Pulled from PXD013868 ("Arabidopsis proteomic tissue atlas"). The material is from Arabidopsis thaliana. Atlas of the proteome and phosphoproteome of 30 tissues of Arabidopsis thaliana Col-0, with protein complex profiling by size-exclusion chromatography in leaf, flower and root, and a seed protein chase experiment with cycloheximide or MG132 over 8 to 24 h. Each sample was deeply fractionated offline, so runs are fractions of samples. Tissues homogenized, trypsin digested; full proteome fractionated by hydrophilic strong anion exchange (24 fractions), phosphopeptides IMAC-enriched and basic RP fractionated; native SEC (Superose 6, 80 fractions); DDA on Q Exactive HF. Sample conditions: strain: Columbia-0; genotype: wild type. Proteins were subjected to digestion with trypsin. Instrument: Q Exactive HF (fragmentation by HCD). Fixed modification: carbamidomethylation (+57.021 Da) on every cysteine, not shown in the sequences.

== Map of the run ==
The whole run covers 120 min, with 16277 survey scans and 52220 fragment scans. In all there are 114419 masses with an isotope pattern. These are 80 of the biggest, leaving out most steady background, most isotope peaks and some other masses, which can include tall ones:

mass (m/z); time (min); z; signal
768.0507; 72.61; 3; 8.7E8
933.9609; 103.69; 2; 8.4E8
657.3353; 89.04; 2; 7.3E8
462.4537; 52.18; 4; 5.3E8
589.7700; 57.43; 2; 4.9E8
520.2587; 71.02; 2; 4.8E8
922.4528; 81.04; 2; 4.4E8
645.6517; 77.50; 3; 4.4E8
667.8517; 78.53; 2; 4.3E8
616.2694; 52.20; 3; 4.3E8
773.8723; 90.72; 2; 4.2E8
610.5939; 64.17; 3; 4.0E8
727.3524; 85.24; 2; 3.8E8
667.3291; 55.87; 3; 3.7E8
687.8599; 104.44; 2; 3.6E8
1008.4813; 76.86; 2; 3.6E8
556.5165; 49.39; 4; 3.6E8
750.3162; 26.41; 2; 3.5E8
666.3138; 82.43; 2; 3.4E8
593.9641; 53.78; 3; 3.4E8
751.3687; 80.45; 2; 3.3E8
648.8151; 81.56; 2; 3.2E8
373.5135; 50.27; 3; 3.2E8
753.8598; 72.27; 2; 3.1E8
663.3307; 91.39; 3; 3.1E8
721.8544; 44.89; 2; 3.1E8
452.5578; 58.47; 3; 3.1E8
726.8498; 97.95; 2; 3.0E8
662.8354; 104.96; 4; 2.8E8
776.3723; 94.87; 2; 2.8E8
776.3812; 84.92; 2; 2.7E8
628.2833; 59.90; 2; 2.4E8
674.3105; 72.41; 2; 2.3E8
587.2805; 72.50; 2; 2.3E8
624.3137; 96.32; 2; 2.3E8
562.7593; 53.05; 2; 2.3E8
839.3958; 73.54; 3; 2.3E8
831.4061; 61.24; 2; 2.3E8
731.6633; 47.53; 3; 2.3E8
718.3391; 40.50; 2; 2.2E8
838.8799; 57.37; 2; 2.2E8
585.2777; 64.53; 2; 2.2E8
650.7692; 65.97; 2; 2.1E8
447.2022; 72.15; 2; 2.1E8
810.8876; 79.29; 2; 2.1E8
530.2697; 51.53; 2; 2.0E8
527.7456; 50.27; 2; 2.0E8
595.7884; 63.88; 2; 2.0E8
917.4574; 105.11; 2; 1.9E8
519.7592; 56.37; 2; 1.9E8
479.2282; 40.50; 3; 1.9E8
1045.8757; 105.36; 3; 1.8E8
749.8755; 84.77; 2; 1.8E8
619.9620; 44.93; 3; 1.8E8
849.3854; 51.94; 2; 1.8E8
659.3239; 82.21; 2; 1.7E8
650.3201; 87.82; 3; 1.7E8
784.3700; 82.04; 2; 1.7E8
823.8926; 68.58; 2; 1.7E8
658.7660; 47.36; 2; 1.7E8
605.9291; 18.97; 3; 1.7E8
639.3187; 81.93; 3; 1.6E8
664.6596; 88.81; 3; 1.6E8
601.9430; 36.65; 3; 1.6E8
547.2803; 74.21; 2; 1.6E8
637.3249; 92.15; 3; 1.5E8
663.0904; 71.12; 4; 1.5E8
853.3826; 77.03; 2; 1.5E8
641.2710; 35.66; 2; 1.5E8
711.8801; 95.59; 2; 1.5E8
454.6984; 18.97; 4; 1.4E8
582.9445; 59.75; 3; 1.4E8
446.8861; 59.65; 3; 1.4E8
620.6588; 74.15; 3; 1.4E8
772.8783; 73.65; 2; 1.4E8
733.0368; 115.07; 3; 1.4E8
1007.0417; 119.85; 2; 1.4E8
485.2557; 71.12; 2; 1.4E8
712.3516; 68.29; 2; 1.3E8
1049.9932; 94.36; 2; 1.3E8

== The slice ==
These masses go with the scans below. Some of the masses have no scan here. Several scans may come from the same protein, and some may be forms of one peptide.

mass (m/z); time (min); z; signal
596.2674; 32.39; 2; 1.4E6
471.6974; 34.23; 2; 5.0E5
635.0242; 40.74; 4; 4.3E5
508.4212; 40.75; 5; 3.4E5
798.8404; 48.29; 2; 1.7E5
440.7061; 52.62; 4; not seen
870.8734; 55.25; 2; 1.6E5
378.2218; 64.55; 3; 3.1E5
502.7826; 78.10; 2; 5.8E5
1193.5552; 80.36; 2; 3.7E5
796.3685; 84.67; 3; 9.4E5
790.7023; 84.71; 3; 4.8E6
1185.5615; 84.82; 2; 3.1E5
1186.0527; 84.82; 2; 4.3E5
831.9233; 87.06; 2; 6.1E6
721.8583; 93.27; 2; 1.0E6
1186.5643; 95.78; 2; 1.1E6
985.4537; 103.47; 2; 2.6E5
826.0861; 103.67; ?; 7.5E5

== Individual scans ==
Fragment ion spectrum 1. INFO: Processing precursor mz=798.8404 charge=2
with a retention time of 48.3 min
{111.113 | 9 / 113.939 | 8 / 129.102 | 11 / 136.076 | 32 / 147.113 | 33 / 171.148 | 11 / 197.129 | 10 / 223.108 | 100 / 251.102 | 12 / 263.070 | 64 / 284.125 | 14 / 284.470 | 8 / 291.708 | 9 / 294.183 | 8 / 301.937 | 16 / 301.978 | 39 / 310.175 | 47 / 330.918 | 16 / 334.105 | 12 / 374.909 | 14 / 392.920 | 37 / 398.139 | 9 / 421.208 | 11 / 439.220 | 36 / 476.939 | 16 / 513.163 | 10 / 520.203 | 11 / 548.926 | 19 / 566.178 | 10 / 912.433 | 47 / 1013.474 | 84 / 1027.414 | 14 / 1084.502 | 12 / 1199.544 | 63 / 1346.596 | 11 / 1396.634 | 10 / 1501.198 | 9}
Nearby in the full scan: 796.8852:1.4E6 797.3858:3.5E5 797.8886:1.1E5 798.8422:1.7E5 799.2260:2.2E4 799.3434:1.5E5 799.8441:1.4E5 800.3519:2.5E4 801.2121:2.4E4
Proposed peptides:
* SYM[Oxidation]DATDGSTIEYK 99%
Source protein: Probable alpha,alpha-trehalose-phosphate synthase [UDP-forming] 9 (TPS9, Q9LRA7)
Peak identities:
{111.113 | 9 (unassigned) / 113.939 | 8 (unassigned) / 129.102 | 11 (y1-H2O) / 136.076 | 32 (immonium Y) / 147.113 | 33 (y1) / 171.148 | 11 (unassigned) / 197.129 | 10 (unassigned) / 223.108 | 100 (a2) / 251.102 | 12 (b2) / 263.070 | 64 (int. M[Oxidation]D) / 284.125 | 14 (unassigned) / 284.470 | 8 (unassigned) / 291.708 | 9 (unassigned) / 294.183 | 8 (unassigned) / 301.937 | 16 (unassigned) / 301.978 | 39 (unassigned) / 310.175 | 47 (y2) / 330.918 | 16 (unassigned) / 334.105 | 12 (int. M[Oxidation]DA) / 374.909 | 14 (unassigned) / 392.920 | 37 (unassigned) / 398.139 | 9 (b3) / 421.208 | 11 (y3-H2O) / 439.220 | 36 (y3) / 476.939 | 16 (unassigned) / 513.163 | 10 (b4) / 520.203 | 11 (b5-CH4SO) / 548.926 | 19 (unassigned) / 566.178 | 10 (unassigned) / 912.433 | 47 (y8) / 1013.474 | 84 (y9) / 1027.414 | 14 (unassigned) / 1084.502 | 12 (y10) / 1199.544 | 63 (y11) / 1346.596 | 11 (y12) / 1396.634 | 10 (unassigned) / 1501.198 | 9 (unassigned)}

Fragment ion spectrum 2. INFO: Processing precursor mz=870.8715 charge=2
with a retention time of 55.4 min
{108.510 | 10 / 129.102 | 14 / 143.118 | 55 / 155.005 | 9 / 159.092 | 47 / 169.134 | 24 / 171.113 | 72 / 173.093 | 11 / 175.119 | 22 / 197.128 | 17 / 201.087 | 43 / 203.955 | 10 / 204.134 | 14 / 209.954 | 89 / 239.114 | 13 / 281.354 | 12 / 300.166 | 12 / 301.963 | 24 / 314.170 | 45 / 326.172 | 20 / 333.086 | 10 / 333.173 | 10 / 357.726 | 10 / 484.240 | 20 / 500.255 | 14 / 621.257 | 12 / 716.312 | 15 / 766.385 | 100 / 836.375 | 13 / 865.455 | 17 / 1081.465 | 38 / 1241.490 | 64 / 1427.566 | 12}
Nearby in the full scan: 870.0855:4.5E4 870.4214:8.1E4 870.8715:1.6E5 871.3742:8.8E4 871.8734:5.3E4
Proposed peptides:
* EAIWCGSTN[Deamidated]SATEEGK 80%
Source protein: Arginase 1, mitochondrial (ARGAH1, P46637), if the peptide is right
Peak identities:
{108.510 | 10 (unassigned) / 129.102 | 14 (y1-H2O) / 143.118 | 55 (unassigned) / 155.005 | 9 (unassigned) / 159.092 | 47 (immonium W) / 169.134 | 24 (unassigned) / 171.113 | 72 (unassigned) / 173.093 | 11 (a2) / 175.119 | 22 (unassigned) / 197.128 | 17 (unassigned) / 201.087 | 43 (b2) / 203.955 | 10 (unassigned) / 204.134 | 14 (y2) / 209.954 | 89 (unassigned) / 239.114 | 13 (unassigned) / 281.354 | 12 (unassigned) / 300.166 | 12 (unassigned) / 301.963 | 24 (unassigned) / 314.170 | 45 (b3) / 326.172 | 20 (unassigned) / 333.086 | 10 (unassigned) / 333.173 | 10 (y3) / 357.726 | 10 (unassigned) / 484.240 | 20 (unassigned) / 500.255 | 14 (b4) / 621.257 | 12 (y12(2+)) / 716.312 | 15 (unassigned) / 766.385 | 100 (unassigned) / 836.375 | 13 (y8) / 865.455 | 17 (unassigned) / 1081.465 | 38 (y11) / 1241.490 | 64 (y12) / 1427.566 | 12 (y13)}

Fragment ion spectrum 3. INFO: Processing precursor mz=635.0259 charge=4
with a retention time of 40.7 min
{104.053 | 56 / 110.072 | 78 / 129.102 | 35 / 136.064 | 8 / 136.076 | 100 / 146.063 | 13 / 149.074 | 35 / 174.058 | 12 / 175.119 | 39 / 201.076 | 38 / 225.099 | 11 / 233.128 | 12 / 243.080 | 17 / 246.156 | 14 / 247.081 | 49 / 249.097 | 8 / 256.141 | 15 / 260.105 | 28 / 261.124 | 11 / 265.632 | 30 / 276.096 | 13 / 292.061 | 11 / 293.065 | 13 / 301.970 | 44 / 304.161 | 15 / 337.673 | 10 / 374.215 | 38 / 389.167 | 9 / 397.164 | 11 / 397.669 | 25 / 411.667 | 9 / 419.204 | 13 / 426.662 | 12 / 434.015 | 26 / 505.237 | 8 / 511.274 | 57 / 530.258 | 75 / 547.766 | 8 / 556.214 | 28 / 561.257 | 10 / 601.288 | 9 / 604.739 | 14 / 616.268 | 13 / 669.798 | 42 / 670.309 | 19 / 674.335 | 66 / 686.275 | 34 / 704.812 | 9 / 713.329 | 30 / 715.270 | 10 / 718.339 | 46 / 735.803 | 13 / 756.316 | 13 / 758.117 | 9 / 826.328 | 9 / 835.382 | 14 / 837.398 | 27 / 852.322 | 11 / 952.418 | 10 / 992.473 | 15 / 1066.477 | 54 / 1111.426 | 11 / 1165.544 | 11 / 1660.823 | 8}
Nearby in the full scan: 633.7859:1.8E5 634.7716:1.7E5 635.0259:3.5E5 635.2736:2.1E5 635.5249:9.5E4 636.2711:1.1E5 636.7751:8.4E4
Proposed peptides:
* MQHSNSHSSDPYVNDYYHQAR selected as M+1 99%
Source protein: Protein PAT1 homolog 2 (PAT1H2, Q94C98)
Peak identities:
{104.053 | 56 (immonium M) / 110.072 | 78 (immonium H) / 129.102 | 35 (unassigned) / 136.064 | 8 (unassigned) / 136.076 | 100 (immonium Y) / 146.063 | 13 (unassigned) / 149.074 | 35 (unassigned) / 174.058 | 12 (unassigned) / 175.119 | 39 (y1) / 201.076 | 38 (unassigned) / 225.099 | 11 (int. HS) / 233.128 | 12 (int. PY-CO) / 243.080 | 17 (b2-NH3) / 246.156 | 14 (y2) / 247.081 | 49 (unassigned) / 249.097 | 8 (unassigned) / 256.141 | 15 (y4(2+)) / 260.105 | 28 (b2) / 261.124 | 11 (int. PY) / 265.632 | 30 (unassigned) / 276.096 | 13 (unassigned) / 292.061 | 11 (unassigned) / 293.065 | 13 (unassigned) / 301.970 | 44 (unassigned) / 304.161 | 15 (unassigned) / 337.673 | 10 (y5(2+)) / 374.215 | 38 (y3) / 389.167 | 9 (unassigned) / 397.164 | 11 (b3) / 397.669 | 25 (unassigned) / 411.667 | 9 (b7(2+)) / 419.204 | 13 (y6(2+)) / 426.662 | 12 (unassigned) / 434.015 | 26 (unassigned) / 505.237 | 8 (unassigned) / 511.274 | 57 (y4) / 530.258 | 75 (unassigned) / 547.766 | 8 (unassigned) / 556.214 | 28 (b10(2+)) / 561.257 | 10 (unassigned) / 601.288 | 9 (unassigned) / 604.739 | 14 (b11(2+)) / 616.268 | 13 (unassigned) / 669.798 | 42 (unassigned) / 670.309 | 19 (unassigned) / 674.335 | 66 (y5) / 686.275 | 34 (b12(2+)) / 704.812 | 9 (y11-NH3(2+)) / 713.329 | 30 (y11(2+)) / 715.270 | 10 (unassigned) / 718.339 | 46 (unassigned) / 735.803 | 13 (b13(2+)) / 756.316 | 13 (unassigned) / 758.117 | 9 (unassigned) / 826.328 | 9 (unassigned) / 835.382 | 14 (unassigned) / 837.398 | 27 (y6) / 852.322 | 11 (unassigned) / 952.418 | 10 (y7) / 992.473 | 15 (unassigned) / 1066.477 | 54 (y8) / 1111.426 | 11 (b10) / 1165.544 | 11 (y9) / 1660.823 | 8 (unassigned)}

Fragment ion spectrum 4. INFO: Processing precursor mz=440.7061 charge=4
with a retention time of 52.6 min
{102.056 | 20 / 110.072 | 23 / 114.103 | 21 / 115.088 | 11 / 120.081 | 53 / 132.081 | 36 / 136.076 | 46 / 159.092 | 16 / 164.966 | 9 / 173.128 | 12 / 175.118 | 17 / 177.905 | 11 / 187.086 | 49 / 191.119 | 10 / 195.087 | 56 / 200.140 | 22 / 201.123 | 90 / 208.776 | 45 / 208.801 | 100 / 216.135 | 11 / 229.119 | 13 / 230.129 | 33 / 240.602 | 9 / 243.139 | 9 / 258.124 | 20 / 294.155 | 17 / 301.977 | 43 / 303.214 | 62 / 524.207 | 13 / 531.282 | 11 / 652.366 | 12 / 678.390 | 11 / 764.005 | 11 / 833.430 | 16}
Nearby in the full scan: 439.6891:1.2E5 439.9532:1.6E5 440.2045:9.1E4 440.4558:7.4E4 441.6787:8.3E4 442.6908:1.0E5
Proposed peptides:
* GHVDDEEYHLFDKR 90%
Source protein: Protein PAT1 homolog 2 (PAT1H2, Q94C98)
Peak identities:
{102.056 | 20 (immonium E) / 110.072 | 23 (immonium H) / 114.103 | 21 (unassigned) / 115.088 | 11 (unassigned) / 120.081 | 53 (immonium F) / 132.081 | 36 (unassigned) / 136.076 | 46 (immonium Y) / 159.092 | 16 (unassigned) / 164.966 | 9 (unassigned) / 173.128 | 12 (unassigned) / 175.118 | 17 (y1) / 177.905 | 11 (unassigned) / 187.086 | 49 (unassigned) / 191.119 | 10 (unassigned) / 195.087 | 56 (b2) / 200.140 | 22 (unassigned) / 201.123 | 90 (unassigned) / 208.776 | 45 (unassigned) / 208.801 | 100 (unassigned) / 216.135 | 11 (unassigned) / 229.119 | 13 (unassigned) / 230.129 | 33 (unassigned) / 240.602 | 9 (unassigned) / 243.139 | 9 (unassigned) / 258.124 | 20 (unassigned) / 294.155 | 17 (b3) / 301.977 | 43 (unassigned) / 303.214 | 62 (y2) / 524.207 | 13 (b5) / 531.282 | 11 (unassigned) / 652.366 | 12 (unassigned) / 678.390 | 11 (y5) / 764.005 | 11 (unassigned) / 833.430 | 16 (unassigned)}

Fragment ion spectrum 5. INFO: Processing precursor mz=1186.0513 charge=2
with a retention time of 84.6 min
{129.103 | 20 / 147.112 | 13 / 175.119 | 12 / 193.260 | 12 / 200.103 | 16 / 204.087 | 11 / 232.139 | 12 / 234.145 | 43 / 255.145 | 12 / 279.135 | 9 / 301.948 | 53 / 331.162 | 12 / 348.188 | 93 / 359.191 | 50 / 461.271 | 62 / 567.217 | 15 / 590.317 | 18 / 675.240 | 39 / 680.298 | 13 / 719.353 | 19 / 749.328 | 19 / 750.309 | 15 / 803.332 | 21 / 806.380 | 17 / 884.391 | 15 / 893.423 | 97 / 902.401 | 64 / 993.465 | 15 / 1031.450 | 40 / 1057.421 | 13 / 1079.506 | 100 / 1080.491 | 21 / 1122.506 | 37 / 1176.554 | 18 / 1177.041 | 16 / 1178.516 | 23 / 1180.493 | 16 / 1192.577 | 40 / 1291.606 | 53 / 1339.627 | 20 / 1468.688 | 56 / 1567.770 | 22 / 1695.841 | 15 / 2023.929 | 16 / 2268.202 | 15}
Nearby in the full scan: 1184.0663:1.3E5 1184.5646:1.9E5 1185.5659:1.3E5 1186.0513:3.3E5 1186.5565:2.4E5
Proposed peptides:
* AAGMDNDKVEFLWSSEEINSK selected as M+1 99%
Source protein: Tyrosine--tRNA ligase 1, cytoplasmic (At2g33840, Q8S9J2)
Peak identities:
{129.103 | 20 (y1-H2O) / 147.112 | 13 (y1) / 175.119 | 12 (unassigned) / 193.260 | 12 (unassigned) / 200.103 | 16 (b3) / 204.087 | 11 (unassigned) / 232.139 | 12 (unassigned) / 234.145 | 43 (y2) / 255.145 | 12 (unassigned) / 279.135 | 9 (unassigned) / 301.948 | 53 (unassigned) / 331.162 | 12 (y3-NH3) / 348.188 | 93 (y3) / 359.191 | 50 (unassigned) / 461.271 | 62 (y4) / 567.217 | 15 (unassigned) / 590.317 | 18 (y5) / 675.240 | 39 (b7) / 680.298 | 13 (unassigned) / 719.353 | 19 (y6) / 749.328 | 19 (unassigned) / 750.309 | 15 (unassigned) / 803.332 | 21 (b8) / 806.380 | 17 (y7) / 884.391 | 15 (b9-H2O) / 893.423 | 97 (y8) / 902.401 | 64 (b9) / 993.465 | 15 (unassigned) / 1031.450 | 40 (b10) / 1057.421 | 13 (unassigned) / 1079.506 | 100 (y9) / 1080.491 | 21 (unassigned) / 1122.506 | 37 (unassigned) / 1176.554 | 18 (p-H2O(2+)) / 1177.041 | 16 (p-NH3(2+)) / 1178.516 | 23 (b11) / 1180.493 | 16 (unassigned) / 1192.577 | 40 (y10) / 1291.606 | 53 (b12) / 1339.627 | 20 (y11) / 1468.688 | 56 (y12) / 1567.770 | 22 (y13) / 1695.841 | 15 (y14) / 2023.929 | 16 (unassigned) / 2268.202 | 15 (unassigned)}

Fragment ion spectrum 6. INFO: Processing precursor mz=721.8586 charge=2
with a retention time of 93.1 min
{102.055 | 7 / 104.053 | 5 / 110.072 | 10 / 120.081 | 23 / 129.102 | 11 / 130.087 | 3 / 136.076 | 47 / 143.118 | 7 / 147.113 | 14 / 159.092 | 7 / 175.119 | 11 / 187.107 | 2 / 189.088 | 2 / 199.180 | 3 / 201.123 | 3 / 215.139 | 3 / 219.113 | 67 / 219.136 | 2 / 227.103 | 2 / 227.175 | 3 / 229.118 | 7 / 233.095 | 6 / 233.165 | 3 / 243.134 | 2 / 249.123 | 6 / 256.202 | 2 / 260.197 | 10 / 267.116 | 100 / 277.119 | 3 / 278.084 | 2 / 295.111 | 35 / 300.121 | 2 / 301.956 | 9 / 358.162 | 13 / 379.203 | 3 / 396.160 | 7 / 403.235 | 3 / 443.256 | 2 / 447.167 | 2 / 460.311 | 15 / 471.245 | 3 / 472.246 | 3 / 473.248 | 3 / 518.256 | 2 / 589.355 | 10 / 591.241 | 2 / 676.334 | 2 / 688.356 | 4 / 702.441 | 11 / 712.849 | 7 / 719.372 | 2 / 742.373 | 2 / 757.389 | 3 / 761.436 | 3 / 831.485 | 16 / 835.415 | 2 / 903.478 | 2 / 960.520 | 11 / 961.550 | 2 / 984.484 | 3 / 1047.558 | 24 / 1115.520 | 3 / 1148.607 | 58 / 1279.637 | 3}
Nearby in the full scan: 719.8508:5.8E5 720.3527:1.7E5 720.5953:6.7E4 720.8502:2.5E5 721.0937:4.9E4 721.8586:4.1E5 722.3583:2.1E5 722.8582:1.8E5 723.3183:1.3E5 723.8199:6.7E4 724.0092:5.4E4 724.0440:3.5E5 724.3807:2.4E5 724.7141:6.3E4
Proposed peptides:
* YMTSEEIESILK 99%
Source protein: Protein PAT1 homolog 2 (PAT1H2, Q94C98)
Peak identities:
{102.055 | 7 (immonium E) / 104.053 | 5 (immonium M) / 110.072 | 10 (unassigned) / 120.081 | 23 (unassigned) / 129.102 | 11 (y1-H2O) / 130.087 | 3 (y1-NH3) / 136.076 | 47 (immonium Y) / 143.118 | 7 (unassigned) / 147.113 | 14 (y1) / 159.092 | 7 (unassigned) / 175.119 | 11 (unassigned) / 187.107 | 2 (unassigned) / 189.088 | 2 (int. TS) / 199.180 | 3 (int. IL-CO) / 201.123 | 3 (int. SI) / 215.139 | 3 (int. EI-CO) / 219.113 | 67 (unassigned) / 219.136 | 2 (unassigned) / 227.103 | 2 (unassigned) / 227.175 | 3 (int. IL) / 229.118 | 7 (unassigned) / 233.095 | 6 (int. MT) / 233.165 | 3 (unassigned) / 243.134 | 2 (int. EI) / 249.123 | 6 (unassigned) / 256.202 | 2 (unassigned) / 260.197 | 10 (y2) / 267.116 | 100 (a2) / 277.119 | 3 (unassigned) / 278.084 | 2 (unassigned) / 295.111 | 35 (b2) / 300.121 | 2 (unassigned) / 301.956 | 9 (unassigned) / 358.162 | 13 (unassigned) / 379.203 | 3 (unassigned) / 396.160 | 7 (b3) / 403.235 | 3 (unassigned) / 443.256 | 2 (unassigned) / 447.167 | 2 (unassigned) / 460.311 | 15 (y4) / 471.245 | 3 (unassigned) / 472.246 | 3 (unassigned) / 473.248 | 3 (unassigned) / 518.256 | 2 (unassigned) / 589.355 | 10 (y5) / 591.241 | 2 (unassigned) / 676.334 | 2 (unassigned) / 688.356 | 4 (unassigned) / 702.441 | 11 (y6) / 712.849 | 7 (p-H2O(2+)) / 719.372 | 2 (unassigned) / 742.373 | 2 (unassigned) / 757.389 | 3 (unassigned) / 761.436 | 3 (unassigned) / 831.485 | 16 (y7) / 835.415 | 2 (unassigned) / 903.478 | 2 (unassigned) / 960.520 | 11 (y8) / 961.550 | 2 (unassigned) / 984.484 | 3 (unassigned) / 1047.558 | 24 (y9) / 1115.520 | 3 (unassigned) / 1148.607 | 58 (y10) / 1279.637 | 3 (y11)}

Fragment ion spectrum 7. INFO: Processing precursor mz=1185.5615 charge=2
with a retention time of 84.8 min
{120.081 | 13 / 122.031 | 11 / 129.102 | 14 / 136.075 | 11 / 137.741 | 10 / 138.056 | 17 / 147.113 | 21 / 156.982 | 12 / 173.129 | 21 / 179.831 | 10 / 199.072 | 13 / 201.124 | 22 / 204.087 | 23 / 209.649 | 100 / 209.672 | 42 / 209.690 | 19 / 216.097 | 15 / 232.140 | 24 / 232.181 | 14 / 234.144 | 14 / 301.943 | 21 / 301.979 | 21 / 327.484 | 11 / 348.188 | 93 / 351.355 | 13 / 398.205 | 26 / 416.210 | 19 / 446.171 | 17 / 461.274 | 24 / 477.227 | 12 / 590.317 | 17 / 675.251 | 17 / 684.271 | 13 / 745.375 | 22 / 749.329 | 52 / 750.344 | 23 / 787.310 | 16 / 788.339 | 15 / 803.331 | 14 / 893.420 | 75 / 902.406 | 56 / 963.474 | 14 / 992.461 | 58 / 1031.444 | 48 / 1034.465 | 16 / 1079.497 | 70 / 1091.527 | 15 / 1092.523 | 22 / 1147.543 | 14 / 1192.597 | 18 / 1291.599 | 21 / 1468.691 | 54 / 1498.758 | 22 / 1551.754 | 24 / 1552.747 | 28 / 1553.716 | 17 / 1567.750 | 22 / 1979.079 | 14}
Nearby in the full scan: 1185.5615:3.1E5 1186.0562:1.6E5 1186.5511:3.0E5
Proposed peptides:
* AAGMDNDKVEFLWSSEEINSK 90%
Source protein: Tyrosine--tRNA ligase 1, cytoplasmic (At2g33840, Q8S9J2)
Peak identities:
{120.081 | 13 (immonium F) / 122.031 | 11 (unassigned) / 129.102 | 14 (y1-H2O) / 136.075 | 11 (unassigned) / 137.741 | 10 (unassigned) / 138.056 | 17 (unassigned) / 147.113 | 21 (y1) / 156.982 | 12 (unassigned) / 173.129 | 21 (unassigned) / 179.831 | 10 (unassigned) / 199.072 | 13 (unassigned) / 201.124 | 22 (unassigned) / 204.087 | 23 (unassigned) / 209.649 | 100 (unassigned) / 209.672 | 42 (unassigned) / 209.690 | 19 (unassigned) / 216.097 | 15 (unassigned) / 232.140 | 24 (unassigned) / 232.181 | 14 (unassigned) / 234.144 | 14 (y2) / 301.943 | 21 (unassigned) / 301.979 | 21 (unassigned) / 327.484 | 11 (unassigned) / 348.188 | 93 (y3) / 351.355 | 13 (unassigned) / 398.205 | 26 (unassigned) / 416.210 | 19 (unassigned) / 446.171 | 17 (b5) / 461.274 | 24 (y4) / 477.227 | 12 (unassigned) / 590.317 | 17 (y5) / 675.251 | 17 (unassigned) / 684.271 | 13 (unassigned) / 745.375 | 22 (unassigned) / 749.329 | 52 (unassigned) / 750.344 | 23 (unassigned) / 787.310 | 16 (unassigned) / 788.339 | 15 (unassigned) / 803.331 | 14 (b8) / 893.420 | 75 (y8) / 902.406 | 56 (b9) / 963.474 | 14 (unassigned) / 992.461 | 58 (unassigned) / 1031.444 | 48 (b10) / 1034.465 | 16 (unassigned) / 1079.497 | 70 (y9) / 1091.527 | 15 (unassigned) / 1092.523 | 22 (unassigned) / 1147.543 | 14 (unassigned) / 1192.597 | 18 (y10) / 1291.599 | 21 (b12) / 1468.691 | 54 (y12) / 1498.758 | 22 (unassigned) / 1551.754 | 24 (unassigned) / 1552.747 | 28 (unassigned) / 1553.716 | 17 (unassigned) / 1567.750 | 22 (y13) / 1979.079 | 14 (unassigned)}

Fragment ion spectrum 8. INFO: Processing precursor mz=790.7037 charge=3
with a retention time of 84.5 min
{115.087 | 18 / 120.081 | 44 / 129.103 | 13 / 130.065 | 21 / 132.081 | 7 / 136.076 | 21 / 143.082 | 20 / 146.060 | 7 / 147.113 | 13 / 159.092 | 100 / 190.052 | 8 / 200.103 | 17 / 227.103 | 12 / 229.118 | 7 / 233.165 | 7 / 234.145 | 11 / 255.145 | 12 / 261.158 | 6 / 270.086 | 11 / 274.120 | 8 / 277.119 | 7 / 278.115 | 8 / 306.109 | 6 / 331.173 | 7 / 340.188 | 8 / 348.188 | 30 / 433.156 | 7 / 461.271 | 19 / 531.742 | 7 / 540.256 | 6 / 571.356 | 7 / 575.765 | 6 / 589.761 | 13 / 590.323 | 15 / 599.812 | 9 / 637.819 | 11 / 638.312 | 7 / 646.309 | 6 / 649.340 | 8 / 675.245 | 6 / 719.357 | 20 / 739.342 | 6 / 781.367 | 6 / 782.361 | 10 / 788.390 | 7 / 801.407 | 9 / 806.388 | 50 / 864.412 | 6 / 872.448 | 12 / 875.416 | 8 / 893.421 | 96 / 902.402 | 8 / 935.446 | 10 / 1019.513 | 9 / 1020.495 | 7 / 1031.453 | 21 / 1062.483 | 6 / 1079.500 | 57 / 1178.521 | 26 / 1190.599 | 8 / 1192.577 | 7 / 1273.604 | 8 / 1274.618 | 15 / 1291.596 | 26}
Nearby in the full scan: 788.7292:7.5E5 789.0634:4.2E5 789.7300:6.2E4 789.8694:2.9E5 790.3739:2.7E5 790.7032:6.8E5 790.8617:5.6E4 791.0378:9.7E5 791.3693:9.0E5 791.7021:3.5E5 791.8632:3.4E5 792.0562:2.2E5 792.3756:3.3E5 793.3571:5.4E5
The same neutral mass as scan 7, at another charge and at about the same time. Shared peaks include scan 7's b12, y1, y2, y3, y4, y8, y9 and y10.
Proposed peptides:
* AAGMDNDKVEFLWSSEEINSK 99%
Source protein: Tyrosine--tRNA ligase 1, cytoplasmic (At2g33840, Q8S9J2)
Peak identities:
{115.087 | 18 (a2) / 120.081 | 44 (immonium F) / 129.103 | 13 (y1-H2O) / 130.065 | 21 (unassigned) / 132.081 | 7 (unassigned) / 136.076 | 21 (unassigned) / 143.082 | 20 (b2) / 146.060 | 7 (unassigned) / 147.113 | 13 (y1) / 159.092 | 100 (immonium W) / 190.052 | 8 (unassigned) / 200.103 | 17 (b3) / 227.103 | 12 (unassigned) / 229.118 | 7 (int. VE) / 233.165 | 7 (int. FL-CO) / 234.145 | 11 (y2) / 255.145 | 12 (unassigned) / 261.158 | 6 (int. FL) / 270.086 | 11 (unassigned) / 274.120 | 8 (int. WS) / 277.119 | 7 (int. EF) / 278.115 | 8 (unassigned) / 306.109 | 6 (unassigned) / 331.173 | 7 (unassigned) / 340.188 | 8 (unassigned) / 348.188 | 30 (y3) / 433.156 | 7 (int. SSEE) / 461.271 | 19 (y4) / 531.742 | 7 (y9-NH3(2+)) / 540.256 | 6 (y9(2+)) / 571.356 | 7 (unassigned) / 575.765 | 6 (unassigned) / 589.761 | 13 (b11(2+)) / 590.323 | 15 (unassigned) / 599.812 | 9 (unassigned) / 637.819 | 11 (unassigned) / 638.312 | 7 (unassigned) / 646.309 | 6 (b12(2+)) / 649.340 | 8 (unassigned) / 675.245 | 6 (b7) / 719.357 | 20 (y6) / 739.342 | 6 (b13(2+)) / 781.367 | 6 (unassigned) / 782.361 | 10 (unassigned) / 788.390 | 7 (unassigned) / 801.407 | 9 (unassigned) / 806.388 | 50 (y7) / 864.412 | 6 (unassigned) / 872.448 | 12 (unassigned) / 875.416 | 8 (y8-H2O) / 893.421 | 96 (y8) / 902.402 | 8 (b9) / 935.446 | 10 (unassigned) / 1019.513 | 9 (unassigned) / 1020.495 | 7 (y17(2+)) / 1031.453 | 21 (b10) / 1062.483 | 6 (y9-NH3) / 1079.500 | 57 (y9) / 1178.521 | 26 (b11) / 1190.599 | 8 (unassigned) / 1192.577 | 7 (y10) / 1273.604 | 8 (b12-H2O) / 1274.618 | 15 (unassigned) / 1291.596 | 26 (b12)}

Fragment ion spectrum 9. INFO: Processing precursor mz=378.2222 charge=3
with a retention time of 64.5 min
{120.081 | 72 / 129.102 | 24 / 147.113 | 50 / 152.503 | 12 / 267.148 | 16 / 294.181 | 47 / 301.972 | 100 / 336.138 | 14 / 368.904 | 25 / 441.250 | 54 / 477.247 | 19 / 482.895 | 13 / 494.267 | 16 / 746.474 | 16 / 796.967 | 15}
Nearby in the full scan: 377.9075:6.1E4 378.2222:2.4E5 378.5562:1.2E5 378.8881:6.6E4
Proposed peptides:
* KHLDVVFFK 90%
Source protein: Thioredoxin H3 (TRX3, Q42403)
Peak identities:
{120.081 | 72 (immonium F) / 129.102 | 24 (y1-H2O) / 147.113 | 50 (y1) / 152.503 | 12 (unassigned) / 267.148 | 16 (unassigned) / 294.181 | 47 (y2) / 301.972 | 100 (unassigned) / 336.138 | 14 (unassigned) / 368.904 | 25 (unassigned) / 441.250 | 54 (y3) / 477.247 | 19 (b4-NH3) / 482.895 | 13 (unassigned) / 494.267 | 16 (b4) / 746.474 | 16 (unassigned) / 796.967 | 15 (unassigned)}

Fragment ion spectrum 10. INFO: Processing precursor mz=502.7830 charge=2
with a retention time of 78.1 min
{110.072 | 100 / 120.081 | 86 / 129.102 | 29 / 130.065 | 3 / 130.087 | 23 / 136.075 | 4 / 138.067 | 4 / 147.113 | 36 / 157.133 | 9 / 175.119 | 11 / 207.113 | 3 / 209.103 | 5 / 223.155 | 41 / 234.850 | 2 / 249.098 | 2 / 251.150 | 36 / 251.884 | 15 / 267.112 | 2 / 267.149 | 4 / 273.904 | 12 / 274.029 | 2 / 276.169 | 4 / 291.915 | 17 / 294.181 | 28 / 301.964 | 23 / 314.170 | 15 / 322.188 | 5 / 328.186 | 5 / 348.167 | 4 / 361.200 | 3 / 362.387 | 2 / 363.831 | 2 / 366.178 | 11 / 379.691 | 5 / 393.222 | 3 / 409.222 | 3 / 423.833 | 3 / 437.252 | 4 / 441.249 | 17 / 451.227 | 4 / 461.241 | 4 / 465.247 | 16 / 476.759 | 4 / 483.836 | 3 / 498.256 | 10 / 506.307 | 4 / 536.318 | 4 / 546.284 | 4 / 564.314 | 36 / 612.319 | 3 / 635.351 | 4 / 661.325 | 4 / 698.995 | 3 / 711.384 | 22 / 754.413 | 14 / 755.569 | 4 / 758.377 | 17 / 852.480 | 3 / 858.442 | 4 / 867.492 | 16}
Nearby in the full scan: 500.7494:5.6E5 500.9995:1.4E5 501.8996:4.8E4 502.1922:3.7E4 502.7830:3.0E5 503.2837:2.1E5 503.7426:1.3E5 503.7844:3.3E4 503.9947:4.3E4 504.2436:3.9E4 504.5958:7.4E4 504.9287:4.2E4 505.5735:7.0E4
Against scan 9, this peptide measures about 128.09 Da lighter. Recurring here: that scan's y1, y2 and y3. Moved by the same mass: scan 9's b4 to 366.178 (b3 here).
Proposed peptides:
* HLDVVFFK 99%
Source protein: Thioredoxin H3 (TRX3, Q42403)
Peak identities:
{110.072 | 100 (immonium H) / 120.081 | 86 (immonium F) / 129.102 | 29 (y1-H2O) / 130.065 | 3 (unassigned) / 130.087 | 23 (y1-NH3) / 136.075 | 4 (unassigned) / 138.067 | 4 (unassigned) / 147.113 | 36 (y1) / 157.133 | 9 (unassigned) / 175.119 | 11 (unassigned) / 207.113 | 3 (unassigned) / 209.103 | 5 (unassigned) / 223.155 | 41 (a2) / 234.850 | 2 (unassigned) / 249.098 | 2 (unassigned) / 251.150 | 36 (b2) / 251.884 | 15 (unassigned) / 267.112 | 2 (unassigned) / 267.149 | 4 (unassigned) / 273.904 | 12 (unassigned) / 274.029 | 2 (unassigned) / 276.169 | 4 (y2-H2O) / 291.915 | 17 (unassigned) / 294.181 | 28 (y2) / 301.964 | 23 (unassigned) / 314.170 | 15 (int. DVV) / 322.188 | 5 (unassigned) / 328.186 | 5 (int. LDV) / 348.167 | 4 (b3-H2O) / 361.200 | 3 (unassigned) / 362.387 | 2 (unassigned) / 363.831 | 2 (unassigned) / 366.178 | 11 (b3) / 379.691 | 5 (unassigned) / 393.222 | 3 (unassigned) / 409.222 | 3 (unassigned) / 423.833 | 3 (unassigned) / 437.252 | 4 (a4) / 441.249 | 17 (y3) / 451.227 | 4 (unassigned) / 461.241 | 4 (int. DVVF) / 465.247 | 16 (b4) / 476.759 | 4 (unassigned) / 483.836 | 3 (unassigned) / 498.256 | 10 (unassigned) / 506.307 | 4 (unassigned) / 536.318 | 4 (a5) / 546.284 | 4 (unassigned) / 564.314 | 36 (b5) / 612.319 | 3 (unassigned) / 635.351 | 4 (unassigned) / 661.325 | 4 (unassigned) / 698.995 | 3 (unassigned) / 711.384 | 22 (b6) / 754.413 | 14 (y6) / 755.569 | 4 (unassigned) / 758.377 | 17 (unassigned) / 852.480 | 3 (unassigned) / 858.442 | 4 (b7) / 867.492 | 16 (y7)}

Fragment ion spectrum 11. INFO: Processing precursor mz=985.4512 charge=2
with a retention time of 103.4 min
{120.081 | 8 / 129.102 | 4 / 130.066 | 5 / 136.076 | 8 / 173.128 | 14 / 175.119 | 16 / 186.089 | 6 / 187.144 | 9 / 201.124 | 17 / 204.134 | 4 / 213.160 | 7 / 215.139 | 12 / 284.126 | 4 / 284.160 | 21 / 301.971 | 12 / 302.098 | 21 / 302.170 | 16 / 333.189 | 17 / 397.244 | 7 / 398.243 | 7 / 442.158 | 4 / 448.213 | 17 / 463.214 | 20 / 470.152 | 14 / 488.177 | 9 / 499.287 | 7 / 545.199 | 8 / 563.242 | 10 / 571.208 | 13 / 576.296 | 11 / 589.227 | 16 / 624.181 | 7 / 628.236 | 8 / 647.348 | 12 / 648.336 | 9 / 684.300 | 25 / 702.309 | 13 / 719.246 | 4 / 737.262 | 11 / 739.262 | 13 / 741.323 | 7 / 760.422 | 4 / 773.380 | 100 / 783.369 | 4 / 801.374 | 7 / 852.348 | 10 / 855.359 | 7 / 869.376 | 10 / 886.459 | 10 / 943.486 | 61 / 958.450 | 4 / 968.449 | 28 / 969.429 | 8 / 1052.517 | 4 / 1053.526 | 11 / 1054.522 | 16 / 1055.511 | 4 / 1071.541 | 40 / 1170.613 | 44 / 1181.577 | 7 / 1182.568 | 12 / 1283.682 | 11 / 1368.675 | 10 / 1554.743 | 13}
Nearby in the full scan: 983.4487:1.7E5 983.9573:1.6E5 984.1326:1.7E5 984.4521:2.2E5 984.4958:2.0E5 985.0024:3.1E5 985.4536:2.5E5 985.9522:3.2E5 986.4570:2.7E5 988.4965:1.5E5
Proposed peptides: none found

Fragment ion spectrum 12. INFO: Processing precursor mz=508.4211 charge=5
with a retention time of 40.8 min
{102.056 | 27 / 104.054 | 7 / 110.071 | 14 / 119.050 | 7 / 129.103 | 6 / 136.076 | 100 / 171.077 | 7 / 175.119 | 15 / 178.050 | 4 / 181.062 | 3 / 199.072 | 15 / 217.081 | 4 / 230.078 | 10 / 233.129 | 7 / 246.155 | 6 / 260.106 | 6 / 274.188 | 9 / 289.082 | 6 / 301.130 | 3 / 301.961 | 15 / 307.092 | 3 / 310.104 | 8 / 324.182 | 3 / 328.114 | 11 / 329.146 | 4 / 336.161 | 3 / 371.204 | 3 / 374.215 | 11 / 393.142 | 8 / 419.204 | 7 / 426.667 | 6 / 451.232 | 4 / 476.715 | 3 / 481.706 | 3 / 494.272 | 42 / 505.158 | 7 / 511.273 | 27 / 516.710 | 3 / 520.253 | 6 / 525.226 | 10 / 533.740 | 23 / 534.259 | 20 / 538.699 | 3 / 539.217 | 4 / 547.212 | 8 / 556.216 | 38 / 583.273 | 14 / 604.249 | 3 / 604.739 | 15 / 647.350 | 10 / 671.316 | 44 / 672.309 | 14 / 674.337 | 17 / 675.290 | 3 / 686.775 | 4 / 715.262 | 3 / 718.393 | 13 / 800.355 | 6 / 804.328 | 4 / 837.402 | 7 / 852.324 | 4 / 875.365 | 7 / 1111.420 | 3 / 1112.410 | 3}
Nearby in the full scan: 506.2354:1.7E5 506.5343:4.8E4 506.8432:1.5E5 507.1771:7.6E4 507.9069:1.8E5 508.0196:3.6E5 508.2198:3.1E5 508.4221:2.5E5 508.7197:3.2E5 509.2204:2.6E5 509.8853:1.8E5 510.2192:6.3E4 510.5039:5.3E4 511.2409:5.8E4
Proposed peptides:
* MQHSNSHSSDPYVNDYYHQAR selected as M+2 99%
Source protein: Protein PAT1 homolog 2 (PAT1H2, Q94C98)
Peak identities:
{102.056 | 27 (unassigned) / 104.054 | 7 (immonium M) / 110.071 | 14 (immonium H) / 119.050 | 7 (unassigned) / 129.103 | 6 (unassigned) / 136.076 | 100 (immonium Y) / 171.077 | 7 (unassigned) / 175.119 | 15 (y1) / 178.050 | 4 (unassigned) / 181.062 | 3 (unassigned) / 199.072 | 15 (unassigned) / 217.081 | 4 (unassigned) / 230.078 | 10 (int. ND) / 233.129 | 7 (unassigned) / 246.155 | 6 (y2) / 260.106 | 6 (b2) / 274.188 | 9 (unassigned) / 289.082 | 6 (unassigned) / 301.130 | 3 (int. YH) / 301.961 | 15 (unassigned) / 307.092 | 3 (unassigned) / 310.104 | 8 (unassigned) / 324.182 | 3 (unassigned) / 328.114 | 11 (unassigned) / 329.146 | 4 (int. VND) / 336.161 | 3 (unassigned) / 371.204 | 3 (unassigned) / 374.215 | 11 (y3) / 393.142 | 8 (int. NDY) / 419.204 | 7 (y6(2+)) / 426.667 | 6 (unassigned) / 451.232 | 4 (unassigned) / 476.715 | 3 (y7(2+)) / 481.706 | 3 (unassigned) / 494.272 | 42 (unassigned) / 505.158 | 7 (unassigned) / 511.273 | 27 (y4) / 516.710 | 3 (unassigned) / 520.253 | 6 (unassigned) / 525.226 | 10 (y8-NH3(2+)) / 533.740 | 23 (y8(2+)) / 534.259 | 20 (unassigned) / 538.699 | 3 (unassigned) / 539.217 | 4 (unassigned) / 547.212 | 8 (b10-H2O(2+)) / 556.216 | 38 (b10(2+)) / 583.273 | 14 (y9(2+)) / 604.249 | 3 (unassigned) / 604.739 | 15 (b11(2+)) / 647.350 | 10 (unassigned) / 671.316 | 44 (unassigned) / 672.309 | 14 (unassigned) / 674.337 | 17 (y5) / 675.290 | 3 (unassigned) / 686.775 | 4 (unassigned) / 715.262 | 3 (unassigned) / 718.393 | 13 (unassigned) / 800.355 | 6 (unassigned) / 804.328 | 4 (b7-H2O) / 837.402 | 7 (y6) / 852.324 | 4 (unassigned) / 875.365 | 7 (unassigned) / 1111.420 | 3 (b10) / 1112.410 | 3 (unassigned)}

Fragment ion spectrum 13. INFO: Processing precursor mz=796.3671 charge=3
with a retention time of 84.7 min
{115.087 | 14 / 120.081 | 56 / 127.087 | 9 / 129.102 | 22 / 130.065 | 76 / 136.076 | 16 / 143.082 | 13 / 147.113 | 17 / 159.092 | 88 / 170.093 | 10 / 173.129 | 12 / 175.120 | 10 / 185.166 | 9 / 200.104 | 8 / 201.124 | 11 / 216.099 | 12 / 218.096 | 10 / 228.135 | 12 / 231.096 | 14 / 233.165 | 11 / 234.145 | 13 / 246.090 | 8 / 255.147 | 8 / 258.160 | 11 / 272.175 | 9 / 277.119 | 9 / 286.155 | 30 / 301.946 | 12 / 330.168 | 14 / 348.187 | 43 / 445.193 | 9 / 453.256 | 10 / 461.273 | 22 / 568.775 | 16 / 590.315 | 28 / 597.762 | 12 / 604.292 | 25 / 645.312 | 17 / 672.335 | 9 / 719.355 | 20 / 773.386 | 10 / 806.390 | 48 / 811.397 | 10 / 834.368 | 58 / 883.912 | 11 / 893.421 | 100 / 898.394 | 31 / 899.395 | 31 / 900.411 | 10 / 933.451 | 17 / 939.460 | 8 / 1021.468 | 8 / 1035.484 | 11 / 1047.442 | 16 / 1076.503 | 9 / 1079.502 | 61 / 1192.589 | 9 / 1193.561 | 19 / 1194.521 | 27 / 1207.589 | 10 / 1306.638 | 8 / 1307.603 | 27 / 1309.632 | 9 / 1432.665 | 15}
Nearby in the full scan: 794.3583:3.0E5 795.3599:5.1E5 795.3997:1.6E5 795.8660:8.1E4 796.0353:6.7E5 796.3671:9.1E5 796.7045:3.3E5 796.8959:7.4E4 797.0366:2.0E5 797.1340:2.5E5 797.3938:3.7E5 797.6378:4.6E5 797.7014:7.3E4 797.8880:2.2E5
Proposed peptides:
* AAGM[Oxidation]DNDKVEFLWSSEEINSK selected as M+1 99%
Source protein: Tyrosine--tRNA ligase 1, cytoplasmic (At2g33840, Q8S9J2)
Peak identities:
{115.087 | 14 (a2) / 120.081 | 56 (immonium F) / 127.087 | 9 (unassigned) / 129.102 | 22 (y1-H2O) / 130.065 | 76 (unassigned) / 136.076 | 16 (unassigned) / 143.082 | 13 (b2) / 147.113 | 17 (y1) / 159.092 | 88 (immonium W) / 170.093 | 10 (unassigned) / 173.129 | 12 (unassigned) / 175.120 | 10 (unassigned) / 185.166 | 9 (unassigned) / 200.104 | 8 (b3) / 201.124 | 11 (unassigned) / 216.099 | 12 (unassigned) / 218.096 | 10 (unassigned) / 228.135 | 12 (int. IN) / 231.096 | 14 (unassigned) / 233.165 | 11 (unassigned) / 234.145 | 13 (y2) / 246.090 | 8 (unassigned) / 255.147 | 8 (unassigned) / 258.160 | 11 (unassigned) / 272.175 | 9 (unassigned) / 277.119 | 9 (int. EF) / 286.155 | 30 (unassigned) / 301.946 | 12 (unassigned) / 330.168 | 14 (unassigned) / 348.187 | 43 (y3) / 445.193 | 9 (unassigned) / 453.256 | 10 (unassigned) / 461.273 | 22 (y4) / 568.775 | 16 (unassigned) / 590.315 | 28 (y5) / 597.762 | 12 (b11(2+)) / 604.292 | 25 (unassigned) / 645.312 | 17 (unassigned) / 672.335 | 9 (unassigned) / 719.355 | 20 (y6) / 773.386 | 10 (unassigned) / 806.390 | 48 (y7) / 811.397 | 10 (unassigned) / 834.368 | 58 (b15(2+)) / 883.912 | 11 (unassigned) / 893.421 | 100 (y8) / 898.394 | 31 (unassigned) / 899.395 | 31 (unassigned) / 900.411 | 10 (unassigned) / 933.451 | 17 (unassigned) / 939.460 | 8 (unassigned) / 1021.468 | 8 (unassigned) / 1035.484 | 11 (unassigned) / 1047.442 | 16 (b10) / 1076.503 | 9 (unassigned) / 1079.502 | 61 (y9) / 1192.589 | 9 (y10) / 1193.561 | 19 (unassigned) / 1194.521 | 27 (b11) / 1207.589 | 10 (unassigned) / 1306.638 | 8 (unassigned) / 1307.603 | 27 (b12) / 1309.632 | 9 (unassigned) / 1432.665 | 15 (unassigned)}

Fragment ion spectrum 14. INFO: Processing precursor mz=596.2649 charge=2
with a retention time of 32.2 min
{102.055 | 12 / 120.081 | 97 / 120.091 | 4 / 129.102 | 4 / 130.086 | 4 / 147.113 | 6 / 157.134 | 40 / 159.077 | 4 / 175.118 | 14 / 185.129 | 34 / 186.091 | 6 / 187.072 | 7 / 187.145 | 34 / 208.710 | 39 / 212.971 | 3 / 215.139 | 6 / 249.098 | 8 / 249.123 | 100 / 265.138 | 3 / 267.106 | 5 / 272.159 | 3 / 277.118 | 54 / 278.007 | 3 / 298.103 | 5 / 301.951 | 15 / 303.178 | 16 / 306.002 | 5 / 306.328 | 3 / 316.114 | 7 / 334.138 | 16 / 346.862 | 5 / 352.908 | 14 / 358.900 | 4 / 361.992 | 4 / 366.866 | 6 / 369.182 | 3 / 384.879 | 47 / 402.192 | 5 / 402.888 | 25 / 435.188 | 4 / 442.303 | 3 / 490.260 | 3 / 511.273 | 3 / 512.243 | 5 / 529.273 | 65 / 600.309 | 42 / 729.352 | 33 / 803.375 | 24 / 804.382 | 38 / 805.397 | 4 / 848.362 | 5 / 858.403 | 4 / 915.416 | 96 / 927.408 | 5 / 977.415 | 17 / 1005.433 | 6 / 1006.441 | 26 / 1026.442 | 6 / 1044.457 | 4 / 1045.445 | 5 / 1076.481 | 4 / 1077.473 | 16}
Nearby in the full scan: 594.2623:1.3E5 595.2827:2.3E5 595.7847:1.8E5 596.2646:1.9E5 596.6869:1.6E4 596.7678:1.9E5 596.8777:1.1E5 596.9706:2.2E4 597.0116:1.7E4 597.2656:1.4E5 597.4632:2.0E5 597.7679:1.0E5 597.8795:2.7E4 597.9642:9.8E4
Proposed peptides:
* FEGEEAPEQR 99%
Source protein: Auxin response factor 2 (ARF2, Q94JM3)
Peak identities:
{102.055 | 12 (immonium E) / 120.081 | 97 (immonium F) / 120.091 | 4 (unassigned) / 129.102 | 4 (unassigned) / 130.086 | 4 (unassigned) / 147.113 | 6 (unassigned) / 157.134 | 40 (unassigned) / 159.077 | 4 (int. EG-CO) / 175.118 | 14 (y1) / 185.129 | 34 (unassigned) / 186.091 | 6 (unassigned) / 187.072 | 7 (int. EG) / 187.145 | 34 (unassigned) / 208.710 | 39 (unassigned) / 212.971 | 3 (unassigned) / 215.139 | 6 (unassigned) / 249.098 | 8 (unassigned) / 249.123 | 100 (a2) / 265.138 | 3 (unassigned) / 267.106 | 5 (unassigned) / 272.159 | 3 (unassigned) / 277.118 | 54 (b2) / 278.007 | 3 (unassigned) / 298.103 | 5 (int. EGE-H2O) / 301.951 | 15 (unassigned) / 303.178 | 16 (y2) / 306.002 | 5 (unassigned) / 306.328 | 3 (unassigned) / 316.114 | 7 (int. EGE) / 334.138 | 16 (b3) / 346.862 | 5 (unassigned) / 352.908 | 14 (unassigned) / 358.900 | 4 (unassigned) / 361.992 | 4 (unassigned) / 366.866 | 6 (unassigned) / 369.182 | 3 (unassigned) / 384.879 | 47 (unassigned) / 402.192 | 5 (unassigned) / 402.888 | 25 (unassigned) / 435.188 | 4 (unassigned) / 442.303 | 3 (unassigned) / 490.260 | 3 (unassigned) / 511.273 | 3 (unassigned) / 512.243 | 5 (y4-NH3) / 529.273 | 65 (y4) / 600.309 | 42 (y5) / 729.352 | 33 (y6) / 803.375 | 24 (unassigned) / 804.382 | 38 (unassigned) / 805.397 | 4 (unassigned) / 848.362 | 5 (unassigned) / 858.403 | 4 (y7) / 915.416 | 96 (y8) / 927.408 | 5 (unassigned) / 977.415 | 17 (unassigned) / 1005.433 | 6 (unassigned) / 1006.441 | 26 (unassigned) / 1026.442 | 6 (y9-H2O) / 1044.457 | 4 (y9) / 1045.445 | 5 (unassigned) / 1076.481 | 4 (unassigned) / 1077.473 | 16 (unassigned)}

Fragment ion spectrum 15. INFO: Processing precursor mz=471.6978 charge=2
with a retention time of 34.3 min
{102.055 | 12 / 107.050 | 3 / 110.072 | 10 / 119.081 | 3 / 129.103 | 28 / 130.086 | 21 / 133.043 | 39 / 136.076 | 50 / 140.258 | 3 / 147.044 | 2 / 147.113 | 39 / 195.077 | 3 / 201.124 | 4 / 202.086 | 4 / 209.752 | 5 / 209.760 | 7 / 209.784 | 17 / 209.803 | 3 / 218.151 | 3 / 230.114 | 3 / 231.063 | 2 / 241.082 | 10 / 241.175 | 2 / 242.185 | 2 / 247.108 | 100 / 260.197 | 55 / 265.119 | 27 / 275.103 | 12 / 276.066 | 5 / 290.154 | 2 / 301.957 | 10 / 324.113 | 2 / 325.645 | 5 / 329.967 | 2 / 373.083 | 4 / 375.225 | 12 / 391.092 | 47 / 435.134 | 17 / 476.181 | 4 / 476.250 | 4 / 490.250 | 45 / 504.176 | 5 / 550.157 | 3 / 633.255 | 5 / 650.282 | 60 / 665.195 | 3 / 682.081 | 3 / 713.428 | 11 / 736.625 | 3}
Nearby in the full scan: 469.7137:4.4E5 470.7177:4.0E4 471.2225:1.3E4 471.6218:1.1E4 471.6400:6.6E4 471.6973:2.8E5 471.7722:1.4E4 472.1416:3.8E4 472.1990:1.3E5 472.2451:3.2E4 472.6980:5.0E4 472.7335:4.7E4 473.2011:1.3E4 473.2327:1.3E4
Proposed peptides:
* EYCDDIK 90%
Source protein: Tyrosine--tRNA ligase 1, cytoplasmic (At2g33840, Q8S9J2)
Peak identities:
{102.055 | 12 (a1) / 107.050 | 3 (unassigned) / 110.072 | 10 (unassigned) / 119.081 | 3 (unassigned) / 129.103 | 28 (y1-H2O) / 130.086 | 21 (y1-NH3) / 133.043 | 39 (immonium C(cam)) / 136.076 | 50 (immonium Y) / 140.258 | 3 (unassigned) / 147.044 | 2 (unassigned) / 147.113 | 39 (y1) / 195.077 | 3 (unassigned) / 201.124 | 4 (unassigned) / 202.086 | 4 (unassigned) / 209.752 | 5 (unassigned) / 209.760 | 7 (unassigned) / 209.784 | 17 (unassigned) / 209.803 | 3 (unassigned) / 218.151 | 3 (unassigned) / 230.114 | 3 (unassigned) / 231.063 | 2 (int. DD) / 241.082 | 10 (unassigned) / 241.175 | 2 (unassigned) / 242.185 | 2 (y2-H2O) / 247.108 | 100 (unassigned) / 260.197 | 55 (y2) / 265.119 | 27 (a2) / 275.103 | 12 (b2-H2O) / 276.066 | 5 (int. CD) / 290.154 | 2 (unassigned) / 301.957 | 10 (unassigned) / 324.113 | 2 (unassigned) / 325.645 | 5 (y5(2+)) / 329.967 | 2 (unassigned) / 373.083 | 4 (unassigned) / 375.225 | 12 (y3) / 391.092 | 47 (int. CDD) / 435.134 | 17 (b3-H2O) / 476.181 | 4 (unassigned) / 476.250 | 4 (unassigned) / 490.250 | 45 (y4) / 504.176 | 5 (int. CDDI) / 550.157 | 3 (b4-H2O) / 633.255 | 5 (y5-NH3) / 650.282 | 60 (y5) / 665.195 | 3 (unassigned) / 682.081 | 3 (unassigned) / 713.428 | 11 (unassigned) / 736.625 | 3 (unassigned)}

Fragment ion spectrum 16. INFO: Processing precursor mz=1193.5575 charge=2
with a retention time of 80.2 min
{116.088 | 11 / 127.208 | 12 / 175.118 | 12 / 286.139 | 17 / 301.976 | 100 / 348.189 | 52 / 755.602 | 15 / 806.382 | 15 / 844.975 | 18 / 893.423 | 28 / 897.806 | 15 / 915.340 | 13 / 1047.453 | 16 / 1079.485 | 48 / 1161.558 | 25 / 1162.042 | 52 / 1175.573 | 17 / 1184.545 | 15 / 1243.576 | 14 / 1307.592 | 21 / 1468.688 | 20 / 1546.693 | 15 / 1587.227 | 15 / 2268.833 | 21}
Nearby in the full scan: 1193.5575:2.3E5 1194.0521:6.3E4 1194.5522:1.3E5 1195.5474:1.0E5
Compared with scan 7, this peptide measures about 15.99 Da heavier. The peaks in common include scan 7's y3, y8, y9 and y12. Shifted by that mass: that scan's b10 to 1047.453, b12 to 1307.592.
Proposed peptides:
* AAGM[Oxidation]DNDKVEFLWSSEEINSK 90%
Source protein: Tyrosine--tRNA ligase 1, cytoplasmic (At2g33840, Q8S9J2)
Peak identities:
{116.088 | 11 (unassigned) / 127.208 | 12 (unassigned) / 175.118 | 12 (unassigned) / 286.139 | 17 (unassigned) / 301.976 | 100 (unassigned) / 348.189 | 52 (y3) / 755.602 | 15 (unassigned) / 806.382 | 15 (y7) / 844.975 | 18 (unassigned) / 893.423 | 28 (y8) / 897.806 | 15 (unassigned) / 915.340 | 13 (unassigned) / 1047.453 | 16 (b10) / 1079.485 | 48 (y9) / 1161.558 | 25 (unassigned) / 1162.042 | 52 (unassigned) / 1175.573 | 17 (y10-NH3) / 1184.545 | 15 (p-H2O(2+)) / 1243.576 | 14 (unassigned) / 1307.592 | 21 (b12) / 1468.688 | 20 (y12) / 1546.693 | 15 (unassigned) / 1587.227 | 15 (unassigned) / 2268.833 | 21 (unassigned)}

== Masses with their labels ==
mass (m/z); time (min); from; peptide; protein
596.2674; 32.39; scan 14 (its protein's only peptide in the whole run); FEGEEAPEQR; ARF2 (rests on one peptide)
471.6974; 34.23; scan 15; EYCDDIK; At2g33840
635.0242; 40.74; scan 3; MQHSNSHSSDPYVNDYYHQAR selected as M+1; PAT1H2
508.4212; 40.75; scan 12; MQHSNSHSSDPYVNDYYHQAR selected as M+2; PAT1H2
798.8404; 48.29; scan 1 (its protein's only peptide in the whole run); SYM[Oxidation]DATDGSTIEYK; TPS9 (rests on one peptide)
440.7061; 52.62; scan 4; GHVDDEEYHLFDKR; PAT1H2
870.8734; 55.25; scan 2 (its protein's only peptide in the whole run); EAIWCGSTN[Deamidated]SATEEGK (uncertain); ARGAH1, if the peptide is right (rests on one peptide)
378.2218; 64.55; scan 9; KHLDVVFFK; TRX3
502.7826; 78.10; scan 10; HLDVVFFK; TRX3
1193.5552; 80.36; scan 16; AAGM[Oxidation]DNDKVEFLWSSEEINSK; At2g33840
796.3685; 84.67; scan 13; AAGM[Oxidation]DNDKVEFLWSSEEINSK selected as M+1; At2g33840
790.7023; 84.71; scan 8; AAGMDNDKVEFLWSSEEINSK; At2g33840
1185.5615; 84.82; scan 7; AAGMDNDKVEFLWSSEEINSK; At2g33840
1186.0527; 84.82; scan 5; AAGMDNDKVEFLWSSEEINSK selected as M+1; At2g33840
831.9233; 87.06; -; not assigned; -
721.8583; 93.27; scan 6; YMTSEEIESILK; PAT1H2
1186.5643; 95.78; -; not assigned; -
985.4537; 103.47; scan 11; not assigned; -
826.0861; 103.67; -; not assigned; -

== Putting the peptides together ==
- Scans 3, 4, 6 and 12: 3 peptides of Protein PAT1 homolog 2 (PAT1H2, Q94C98). These scans cover residues 52-65 and 378-410 of its 787 residues.
- Scans 5, 7, 8, 13, 15 and 16: 2 peptides of Tyrosine--tRNA ligase 1, cytoplasmic (At2g33840, Q8S9J2). These scans cover residues 138-158 and 231-237 of its 385 residues.
- Scans 9 and 10: 2 peptides of Thioredoxin H3 (TRX3, Q42403). These scans cover residues 55-63 of its 118 residues.